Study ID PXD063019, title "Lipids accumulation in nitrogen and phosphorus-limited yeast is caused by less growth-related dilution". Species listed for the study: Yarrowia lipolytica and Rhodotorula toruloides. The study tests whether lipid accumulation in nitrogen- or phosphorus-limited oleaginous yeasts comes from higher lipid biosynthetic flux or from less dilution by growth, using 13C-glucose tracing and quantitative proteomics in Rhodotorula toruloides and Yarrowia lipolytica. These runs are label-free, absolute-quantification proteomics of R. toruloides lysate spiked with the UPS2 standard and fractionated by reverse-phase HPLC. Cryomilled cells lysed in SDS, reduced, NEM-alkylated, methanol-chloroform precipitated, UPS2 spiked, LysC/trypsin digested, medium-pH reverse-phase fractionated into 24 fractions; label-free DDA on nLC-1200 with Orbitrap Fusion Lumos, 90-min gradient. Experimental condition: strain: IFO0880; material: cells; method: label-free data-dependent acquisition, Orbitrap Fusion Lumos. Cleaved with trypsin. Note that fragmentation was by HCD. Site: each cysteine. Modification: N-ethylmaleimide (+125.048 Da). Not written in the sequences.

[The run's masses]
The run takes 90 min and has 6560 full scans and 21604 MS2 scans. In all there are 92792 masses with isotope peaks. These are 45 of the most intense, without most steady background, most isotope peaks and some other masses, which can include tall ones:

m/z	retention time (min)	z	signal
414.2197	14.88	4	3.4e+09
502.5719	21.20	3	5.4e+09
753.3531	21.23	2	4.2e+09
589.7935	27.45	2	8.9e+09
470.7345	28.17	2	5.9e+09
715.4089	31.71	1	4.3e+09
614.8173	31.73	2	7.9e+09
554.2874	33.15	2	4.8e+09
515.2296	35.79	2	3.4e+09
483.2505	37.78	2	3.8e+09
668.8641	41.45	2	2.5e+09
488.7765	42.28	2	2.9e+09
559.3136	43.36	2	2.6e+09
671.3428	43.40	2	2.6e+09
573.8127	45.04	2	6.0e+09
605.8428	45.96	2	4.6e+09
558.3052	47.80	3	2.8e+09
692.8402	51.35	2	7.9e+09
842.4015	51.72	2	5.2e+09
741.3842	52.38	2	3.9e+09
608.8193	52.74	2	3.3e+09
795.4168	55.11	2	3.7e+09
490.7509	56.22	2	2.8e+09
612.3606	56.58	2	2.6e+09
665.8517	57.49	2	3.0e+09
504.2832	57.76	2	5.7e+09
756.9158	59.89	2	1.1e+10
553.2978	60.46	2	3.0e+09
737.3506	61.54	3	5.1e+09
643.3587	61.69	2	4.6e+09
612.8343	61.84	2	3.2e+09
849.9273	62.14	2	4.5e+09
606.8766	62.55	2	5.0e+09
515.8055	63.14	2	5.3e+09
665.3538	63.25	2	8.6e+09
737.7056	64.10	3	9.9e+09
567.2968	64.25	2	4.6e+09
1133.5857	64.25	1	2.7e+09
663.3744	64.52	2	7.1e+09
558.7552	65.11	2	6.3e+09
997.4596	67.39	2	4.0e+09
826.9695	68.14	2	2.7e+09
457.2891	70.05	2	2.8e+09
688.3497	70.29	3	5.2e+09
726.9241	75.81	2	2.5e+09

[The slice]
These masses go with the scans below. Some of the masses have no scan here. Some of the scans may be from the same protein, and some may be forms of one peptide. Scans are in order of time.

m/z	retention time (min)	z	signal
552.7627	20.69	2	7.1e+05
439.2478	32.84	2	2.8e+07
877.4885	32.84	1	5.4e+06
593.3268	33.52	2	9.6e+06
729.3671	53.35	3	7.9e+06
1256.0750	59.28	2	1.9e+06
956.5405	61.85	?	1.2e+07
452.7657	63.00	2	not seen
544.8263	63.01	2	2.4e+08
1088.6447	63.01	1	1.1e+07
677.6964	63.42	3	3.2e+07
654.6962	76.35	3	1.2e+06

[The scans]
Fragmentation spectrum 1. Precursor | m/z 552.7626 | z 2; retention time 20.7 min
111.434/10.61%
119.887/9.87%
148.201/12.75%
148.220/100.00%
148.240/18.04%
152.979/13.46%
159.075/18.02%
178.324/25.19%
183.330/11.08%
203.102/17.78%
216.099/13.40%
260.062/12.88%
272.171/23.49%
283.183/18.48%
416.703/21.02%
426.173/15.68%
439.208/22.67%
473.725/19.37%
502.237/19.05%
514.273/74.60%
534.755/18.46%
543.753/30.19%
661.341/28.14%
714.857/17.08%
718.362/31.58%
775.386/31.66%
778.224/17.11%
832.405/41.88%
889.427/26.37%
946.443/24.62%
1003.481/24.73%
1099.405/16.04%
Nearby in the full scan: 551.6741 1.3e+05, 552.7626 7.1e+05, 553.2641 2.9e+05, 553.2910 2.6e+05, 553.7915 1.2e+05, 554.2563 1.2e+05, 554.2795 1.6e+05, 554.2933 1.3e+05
Labelled peaks:
ion	m/z
b2	159.075
b3	216.099
y2	272.171
y10++	416.703
b7-H2O	426.173
y12++	473.725
y13++	502.237
y6	514.273
precursor-H2O++	543.753
y7	661.341
y8	718.362
y9	775.386
y10	832.405
y11	889.427
y12	946.443
y13	1003.481
Best match: TGGGGGGFGGGAPR
Confidence: near certain, 99%
Source protein: RNA helicase (FGENESH: predicted gene_2.381, A0A0K3CDW2)

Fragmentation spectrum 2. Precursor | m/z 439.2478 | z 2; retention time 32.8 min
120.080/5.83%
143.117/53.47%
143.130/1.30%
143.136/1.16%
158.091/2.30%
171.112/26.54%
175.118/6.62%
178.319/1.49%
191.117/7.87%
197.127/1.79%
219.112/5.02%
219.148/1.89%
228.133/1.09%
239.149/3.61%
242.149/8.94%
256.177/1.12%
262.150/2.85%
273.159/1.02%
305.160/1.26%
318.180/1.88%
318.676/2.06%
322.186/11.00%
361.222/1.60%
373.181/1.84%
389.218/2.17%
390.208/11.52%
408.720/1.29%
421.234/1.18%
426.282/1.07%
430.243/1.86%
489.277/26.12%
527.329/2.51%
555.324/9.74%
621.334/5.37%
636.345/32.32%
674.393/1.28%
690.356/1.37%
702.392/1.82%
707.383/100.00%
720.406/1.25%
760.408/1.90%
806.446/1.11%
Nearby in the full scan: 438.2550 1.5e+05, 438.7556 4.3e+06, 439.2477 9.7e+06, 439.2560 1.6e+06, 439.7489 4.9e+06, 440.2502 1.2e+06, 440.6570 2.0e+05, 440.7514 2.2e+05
Labelled peaks:
ion	m/z
immonium F	120.080
a2	143.117
y1-NH3	158.091
b2	171.112
y1	175.118
int(AF-CO)	191.117
int(AF)	219.112
int(VQ)	228.133
b3	242.149
y2	262.150
int(VAF)	318.180
y5++	318.676
a4	361.222
y3-NH3	373.181
b4	389.218
y3	390.208
precursor-H2O++	430.243
y4	489.277
y5	636.345
y6-NH3	690.356
y6	707.383
y7	806.446
Best match: AVAFVQSR
Confidence: near certain, 99%
Source protein: U3 snoRNP-associated protein Rrp5 (AAT19DRAFT_14371, A0A2T0ABG3)

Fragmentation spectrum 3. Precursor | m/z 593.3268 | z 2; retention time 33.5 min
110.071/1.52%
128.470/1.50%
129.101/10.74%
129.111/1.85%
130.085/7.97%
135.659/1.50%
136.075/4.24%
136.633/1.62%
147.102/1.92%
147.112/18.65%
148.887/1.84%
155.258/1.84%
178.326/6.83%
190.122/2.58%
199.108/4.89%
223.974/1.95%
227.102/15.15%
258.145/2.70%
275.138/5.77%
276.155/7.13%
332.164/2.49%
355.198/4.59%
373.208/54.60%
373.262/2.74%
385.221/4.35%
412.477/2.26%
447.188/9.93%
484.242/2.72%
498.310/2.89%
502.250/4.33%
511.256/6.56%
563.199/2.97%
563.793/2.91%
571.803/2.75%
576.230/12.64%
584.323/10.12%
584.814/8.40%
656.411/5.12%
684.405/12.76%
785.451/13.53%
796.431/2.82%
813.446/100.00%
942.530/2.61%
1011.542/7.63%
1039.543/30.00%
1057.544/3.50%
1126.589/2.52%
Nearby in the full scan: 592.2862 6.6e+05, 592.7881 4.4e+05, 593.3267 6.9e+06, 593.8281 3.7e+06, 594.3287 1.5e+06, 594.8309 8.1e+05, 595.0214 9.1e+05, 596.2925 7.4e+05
Labelled peaks:
ion	m/z
y1-H2O	129.101
y1-NH3	130.085
y1	147.112
int(EP-CO)	199.108
int(EP)	227.102
y2-H2O	258.145
y2	276.155
y3-H2O	355.198
y3	373.208
b3	385.221
y4-H2O	484.242
y4	502.250
precursor-H2O++	584.323
precursor-NH3++	584.814
a6	656.411
b6	684.405
a7	785.451
b7	813.446
y9-H2O	1011.542
b9	1039.543
Best match: RVELSVEPEK
Confidence: near certain, 99%
Source protein: U3 snoRNP-associated protein Rrp5 (AAT19DRAFT_14371, A0A2T0ABG3)

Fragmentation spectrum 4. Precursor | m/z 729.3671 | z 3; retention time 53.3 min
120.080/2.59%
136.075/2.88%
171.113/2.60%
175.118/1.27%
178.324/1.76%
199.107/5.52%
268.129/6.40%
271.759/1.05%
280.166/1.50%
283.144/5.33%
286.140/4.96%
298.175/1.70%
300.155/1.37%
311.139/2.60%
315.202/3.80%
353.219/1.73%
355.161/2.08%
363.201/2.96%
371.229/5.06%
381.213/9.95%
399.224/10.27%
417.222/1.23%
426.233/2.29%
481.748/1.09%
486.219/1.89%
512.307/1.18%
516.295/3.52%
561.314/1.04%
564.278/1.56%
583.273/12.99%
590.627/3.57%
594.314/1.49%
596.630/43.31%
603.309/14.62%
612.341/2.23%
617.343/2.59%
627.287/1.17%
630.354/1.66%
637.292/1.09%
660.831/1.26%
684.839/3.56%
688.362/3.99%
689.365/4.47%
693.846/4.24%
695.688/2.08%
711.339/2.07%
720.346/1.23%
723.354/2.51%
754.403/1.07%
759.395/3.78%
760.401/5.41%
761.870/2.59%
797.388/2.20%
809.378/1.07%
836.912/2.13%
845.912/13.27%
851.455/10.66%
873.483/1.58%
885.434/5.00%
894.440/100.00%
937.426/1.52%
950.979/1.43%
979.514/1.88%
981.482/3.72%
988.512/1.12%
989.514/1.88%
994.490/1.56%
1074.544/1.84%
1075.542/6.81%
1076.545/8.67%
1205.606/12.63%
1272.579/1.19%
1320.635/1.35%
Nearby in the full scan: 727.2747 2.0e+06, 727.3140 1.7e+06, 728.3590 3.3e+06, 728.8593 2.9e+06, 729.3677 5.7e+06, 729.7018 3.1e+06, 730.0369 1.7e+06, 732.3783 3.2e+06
Labelled peaks:
ion	m/z
a2	171.113
y1	175.118
b2	199.107
b3-H2O	268.129
int(PSL-H2O)	280.166
b3	286.140
int(PSL)	298.175
int(PEQ)	355.161
a4	371.229
b4-H2O	381.213
b4	399.224
y7-H2O++	417.222
y7++	426.233
y8-NH3++	481.748
int(PATTD)	486.219
y4	516.295
int(PPATTD)	583.273
y10++	603.309
y5	617.343
y19+++	695.688
y12++	711.339
y6	754.403
y13++	761.870
y14++	797.388
y15-H2O++	836.912
y15++	845.912
y7	851.455
y16-H2O++	885.434
y16++	894.440
y17++	950.979
y8	979.514
b10	981.482
y18++	994.490
y10	1205.606
y11	1320.635
Best match: TPSLPPATTDPEQPHTPLMR
Confidence: near certain, 99%
Source protein: BY PROTMAP: gi|342319417|gb|EGU11366.1| tRNA guanine-N7-methyltransferase subunit TRM82 [Rhodotorula glutinis ATCC 204091] (FGENESH: predicted gene_8.461, A0A0K3CJP8)

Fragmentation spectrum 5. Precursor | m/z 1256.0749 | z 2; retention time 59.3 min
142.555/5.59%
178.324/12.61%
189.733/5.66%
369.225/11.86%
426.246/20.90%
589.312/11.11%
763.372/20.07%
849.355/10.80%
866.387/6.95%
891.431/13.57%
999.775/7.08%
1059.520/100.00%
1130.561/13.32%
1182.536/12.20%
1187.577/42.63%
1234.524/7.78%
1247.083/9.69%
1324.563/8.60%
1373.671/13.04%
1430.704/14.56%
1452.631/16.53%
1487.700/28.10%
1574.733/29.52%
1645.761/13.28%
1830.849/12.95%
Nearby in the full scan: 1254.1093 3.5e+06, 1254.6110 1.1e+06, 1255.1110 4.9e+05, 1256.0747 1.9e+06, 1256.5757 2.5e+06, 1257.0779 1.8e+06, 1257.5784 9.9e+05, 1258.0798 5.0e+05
Labelled peaks:
ion	m/z
y3	369.225
y4	426.246
y5	589.312
y7	763.372
b10-NH3	849.355
b10	866.387
y8	891.431
y10	1059.520
y11	1130.561
y26++	1182.536
y12	1187.577
precursor-H2O++	1247.083
b15	1324.563
y13	1373.671
b17	1452.631
y15	1487.700
y16	1574.733
y17	1645.761
y20	1830.849
Best match: FAGGNSFGGAASGGWGAPAQSSYGPPR
Confidence: near certain, 99%
Source protein: RNA helicase (FGENESH: predicted gene_2.381, A0A0K3CDW2)

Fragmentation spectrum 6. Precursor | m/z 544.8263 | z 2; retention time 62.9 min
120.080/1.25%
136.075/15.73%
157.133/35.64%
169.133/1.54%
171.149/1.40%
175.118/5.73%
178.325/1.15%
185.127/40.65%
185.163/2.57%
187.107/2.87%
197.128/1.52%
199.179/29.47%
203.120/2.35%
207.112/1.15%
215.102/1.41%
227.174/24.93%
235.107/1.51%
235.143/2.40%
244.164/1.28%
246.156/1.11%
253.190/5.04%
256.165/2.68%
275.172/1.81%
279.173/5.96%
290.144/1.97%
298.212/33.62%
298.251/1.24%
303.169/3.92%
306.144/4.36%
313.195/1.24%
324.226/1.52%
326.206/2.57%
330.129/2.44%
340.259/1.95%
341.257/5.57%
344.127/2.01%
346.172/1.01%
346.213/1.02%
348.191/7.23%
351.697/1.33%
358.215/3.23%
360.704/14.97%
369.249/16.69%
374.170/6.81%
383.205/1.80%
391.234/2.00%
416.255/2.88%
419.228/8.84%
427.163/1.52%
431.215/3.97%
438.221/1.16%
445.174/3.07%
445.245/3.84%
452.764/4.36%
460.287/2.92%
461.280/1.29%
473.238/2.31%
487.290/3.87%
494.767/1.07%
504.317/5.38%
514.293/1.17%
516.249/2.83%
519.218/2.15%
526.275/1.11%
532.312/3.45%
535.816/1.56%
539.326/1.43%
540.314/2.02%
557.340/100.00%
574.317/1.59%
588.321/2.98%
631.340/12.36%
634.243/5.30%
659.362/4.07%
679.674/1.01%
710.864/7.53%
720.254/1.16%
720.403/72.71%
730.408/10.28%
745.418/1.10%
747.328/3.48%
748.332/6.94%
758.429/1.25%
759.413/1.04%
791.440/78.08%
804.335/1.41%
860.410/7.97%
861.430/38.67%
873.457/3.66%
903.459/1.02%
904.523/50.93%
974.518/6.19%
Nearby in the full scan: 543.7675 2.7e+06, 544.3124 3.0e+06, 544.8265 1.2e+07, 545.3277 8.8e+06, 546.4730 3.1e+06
Labelled peaks:
ion	m/z
immonium Y	136.075
a2	157.133
y1	175.118
b2	185.127
int(LL-CO)	199.179
int(AY-CO)	207.112
int(LL)	227.174
int(AY)	235.107
y2	246.156
y5++	279.173
b3	298.212
a4	341.257
int(LAY)	348.191
y6-H2O++	351.697
y6++	360.704
b4	369.249
int(LAYP)	445.245
y8++	452.764
y4	460.287
a5	504.317
b5	532.312
precursor-H2O++	535.816
y5-H2O	539.326
y5-NH3	540.314
y5	557.340
y6	720.403
b7	730.408
y7	791.440
y8	904.523
Best match: ALLAYPTLAR
Confidence: near certain, 99%
Source protein: U3 snoRNP-associated protein Rrp5 (AAT19DRAFT_14371, A0A2T0ABG3)

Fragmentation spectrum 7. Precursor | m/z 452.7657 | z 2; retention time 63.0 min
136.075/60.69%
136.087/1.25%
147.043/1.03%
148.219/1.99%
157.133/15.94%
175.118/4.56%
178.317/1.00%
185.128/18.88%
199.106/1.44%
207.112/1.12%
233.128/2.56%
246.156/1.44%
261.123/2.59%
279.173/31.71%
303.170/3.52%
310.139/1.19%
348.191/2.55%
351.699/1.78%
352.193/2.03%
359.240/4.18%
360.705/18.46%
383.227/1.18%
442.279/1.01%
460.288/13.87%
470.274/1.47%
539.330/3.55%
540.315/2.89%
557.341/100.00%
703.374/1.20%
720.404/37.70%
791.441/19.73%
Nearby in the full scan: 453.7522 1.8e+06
Against scan 6, the neutral mass is about 184.12 Da lighter. Recurring here: that scan's y1, y2, y4, y5, y5++, y6, y6++ and y7. Shifted by that mass: scan 6's b4 to 185.128 (b2 here), b5 to 348.191 (b3 here).
Labelled peaks:
ion	m/z
immonium Y	136.075
a2	157.133
y1	175.118
b2	185.128
int(PT)	199.106
int(YP-CO)	233.128
y2	246.156
int(YP)	261.123
y5++	279.173
b3	348.191
y6-H2O++	351.699
y6-NH3++	352.193
y3	359.240
y6++	360.705
int(PTLA)	383.227
y4-H2O	442.279
y4	460.288
y5-H2O	539.330
y5-NH3	540.315
y5	557.341
y6-NH3	703.374
y6	720.404
y7	791.441
Best match: LAYPTLAR
Confidence: near certain, 99%
Source protein: U3 snoRNP-associated protein Rrp5 (AAT19DRAFT_14371, A0A2T0ABG3)

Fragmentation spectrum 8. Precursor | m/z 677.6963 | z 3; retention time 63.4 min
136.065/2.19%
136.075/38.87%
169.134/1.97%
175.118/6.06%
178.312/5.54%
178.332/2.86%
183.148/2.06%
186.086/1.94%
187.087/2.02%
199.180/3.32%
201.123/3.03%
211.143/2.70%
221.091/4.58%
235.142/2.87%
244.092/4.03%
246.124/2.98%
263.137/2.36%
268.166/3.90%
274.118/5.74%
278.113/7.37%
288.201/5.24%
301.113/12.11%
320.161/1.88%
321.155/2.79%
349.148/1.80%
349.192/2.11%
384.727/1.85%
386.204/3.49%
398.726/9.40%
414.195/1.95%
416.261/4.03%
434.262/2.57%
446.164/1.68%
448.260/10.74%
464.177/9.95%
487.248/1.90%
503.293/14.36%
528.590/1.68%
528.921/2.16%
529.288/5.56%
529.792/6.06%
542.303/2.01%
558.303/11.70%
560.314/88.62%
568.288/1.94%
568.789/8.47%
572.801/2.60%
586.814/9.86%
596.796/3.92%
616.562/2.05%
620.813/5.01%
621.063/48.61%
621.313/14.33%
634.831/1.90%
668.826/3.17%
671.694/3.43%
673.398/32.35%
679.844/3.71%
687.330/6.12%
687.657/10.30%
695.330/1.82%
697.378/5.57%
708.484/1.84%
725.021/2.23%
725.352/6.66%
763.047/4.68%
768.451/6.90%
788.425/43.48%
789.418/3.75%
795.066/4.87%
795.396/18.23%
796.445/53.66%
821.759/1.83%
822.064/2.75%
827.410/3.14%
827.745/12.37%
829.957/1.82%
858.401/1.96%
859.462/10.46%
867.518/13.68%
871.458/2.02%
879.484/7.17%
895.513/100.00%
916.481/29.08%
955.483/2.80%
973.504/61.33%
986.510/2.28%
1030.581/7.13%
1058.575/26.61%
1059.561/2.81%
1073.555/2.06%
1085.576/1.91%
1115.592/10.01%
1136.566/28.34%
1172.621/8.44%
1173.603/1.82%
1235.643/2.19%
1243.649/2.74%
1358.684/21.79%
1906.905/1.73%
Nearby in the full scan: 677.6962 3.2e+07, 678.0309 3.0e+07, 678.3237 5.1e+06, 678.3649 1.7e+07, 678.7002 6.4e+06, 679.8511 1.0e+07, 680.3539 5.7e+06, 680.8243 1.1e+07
Labelled peaks:
ion	m/z
immonium Y	136.075
y1	175.118
int(GGA)	186.086
int(YG)	221.091
int(VY-CO)	235.142
int(GAD)	244.092
a2	246.124
int(VY)	263.137
int(PAV)	268.166
b2	274.118
int(YGG)	278.113
y2	288.201
int(GGAD)	301.113
int(VYG)	320.161
int(YGGA)	349.148
b6++	349.192
y7-NH3++	386.204
b7++	398.726
y3	416.261
b8++	448.260
y4	503.293
b4	529.288
b9++	529.792
y5-H2O	542.303
b10++	558.303
y5	560.314
y11++	568.789
b11++	586.814
precursor-H2O+++	671.694
y6	673.398
b13++	679.844
b6	697.378
a7	768.451
y7	788.425
b7	796.445
y16++	829.957
y8	859.462
a8	867.518
y17++	879.484
b8	895.513
y9	916.481
y10	973.504
a9	1030.581
b9	1058.575
b10	1115.592
y11	1136.566
b11	1172.621
y12	1235.643
b12	1243.649
b13	1358.684
Best match: SWVRPAVVYGGADIGSQLR
Confidence: near certain, 99%
Source protein: RNA helicase (FGENESH: predicted gene_2.381, A0A0K3CDW2)

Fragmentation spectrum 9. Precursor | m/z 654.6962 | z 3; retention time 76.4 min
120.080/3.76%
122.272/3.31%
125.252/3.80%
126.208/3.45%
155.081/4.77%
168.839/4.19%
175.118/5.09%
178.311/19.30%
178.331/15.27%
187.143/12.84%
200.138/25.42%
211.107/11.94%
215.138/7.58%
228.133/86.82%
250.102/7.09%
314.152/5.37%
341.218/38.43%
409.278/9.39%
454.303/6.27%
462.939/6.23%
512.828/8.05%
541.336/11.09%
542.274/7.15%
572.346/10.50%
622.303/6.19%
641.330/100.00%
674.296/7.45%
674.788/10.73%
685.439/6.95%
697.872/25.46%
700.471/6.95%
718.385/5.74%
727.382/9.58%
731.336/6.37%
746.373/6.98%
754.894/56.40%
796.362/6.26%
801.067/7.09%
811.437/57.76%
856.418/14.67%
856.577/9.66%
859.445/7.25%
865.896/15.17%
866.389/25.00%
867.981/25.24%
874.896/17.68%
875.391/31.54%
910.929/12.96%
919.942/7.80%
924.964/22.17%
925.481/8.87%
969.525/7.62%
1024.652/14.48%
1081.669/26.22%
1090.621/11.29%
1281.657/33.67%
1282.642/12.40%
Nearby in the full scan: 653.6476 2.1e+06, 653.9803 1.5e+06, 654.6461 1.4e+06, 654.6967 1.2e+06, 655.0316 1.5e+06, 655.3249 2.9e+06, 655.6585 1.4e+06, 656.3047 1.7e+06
Labelled peaks:
ion	m/z
y1	175.118
a2	200.138
b2-NH3	211.107
b2	228.133
b3	341.218
b4	454.303
y9++	542.274
y11++	641.330
y12++	697.872
y6	727.382
y13-NH3++	746.373
y13++	754.894
y14++	811.437
y7	856.418
y15++	867.981
y8	969.525
y11	1281.657
Best match: INIINLPTNLESQVTHR
Confidence: near certain, 99%
Source protein: Translation initiation factor RLI1 (Rt10032_c04g2133, A0A511KDU7)

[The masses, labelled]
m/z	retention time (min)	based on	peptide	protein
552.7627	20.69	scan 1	TGGGGGGFGGGAPR	RNA helicase (A0A0K3CDW2)
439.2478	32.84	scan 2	AVAFVQSR	U3 snoRNP-associated protein Rrp5 (A0A2T0ABG3)
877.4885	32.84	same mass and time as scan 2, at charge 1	AVAFVQSR	U3 snoRNP-associated protein Rrp5 (A0A2T0ABG3)
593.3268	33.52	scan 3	RVELSVEPEK	U3 snoRNP-associated protein Rrp5 (A0A2T0ABG3)
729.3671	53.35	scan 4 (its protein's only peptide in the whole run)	TPSLPPATTDPEQPHTPLMR	BY PROTMAP: gi|342319417|gb|EGU11366.1| tRNA guanine-N7-methyltransferase subunit TRM82 [Rhodotorula glutinis ATCC 204091] (A0A0K3CJP8) (rests on one peptide)
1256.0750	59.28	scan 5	FAGGNSFGGAASGGWGAPAQSSYGPPR	RNA helicase (A0A0K3CDW2)
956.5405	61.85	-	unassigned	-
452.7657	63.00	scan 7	LAYPTLAR	U3 snoRNP-associated protein Rrp5 (A0A2T0ABG3)
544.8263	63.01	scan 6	ALLAYPTLAR	U3 snoRNP-associated protein Rrp5 (A0A2T0ABG3)
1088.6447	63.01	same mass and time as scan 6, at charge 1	ALLAYPTLAR	U3 snoRNP-associated protein Rrp5 (A0A2T0ABG3)
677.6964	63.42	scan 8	SWVRPAVVYGGADIGSQLR	RNA helicase (A0A0K3CDW2)
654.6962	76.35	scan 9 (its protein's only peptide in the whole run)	INIINLPTNLESQVTHR	Translation initiation factor RLI1 (A0A511KDU7) (rests on one peptide)

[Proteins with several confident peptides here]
- Scans 1, 5 and 8: 3 peptides of RNA helicase (FGENESH: predicted gene_2.381, A0A0K3CDW2). These scans cover residues 89-102, 287-305 and 606-632 of its 659 residues.
- Scans 2, 3, 6 and 7: 4 peptides of U3 snoRNP-associated protein Rrp5 (AAT19DRAFT_14371, A0A2T0ABG3). These scans cover residues 276-285, 775-784 and 1542-1549 of its 1560 residues.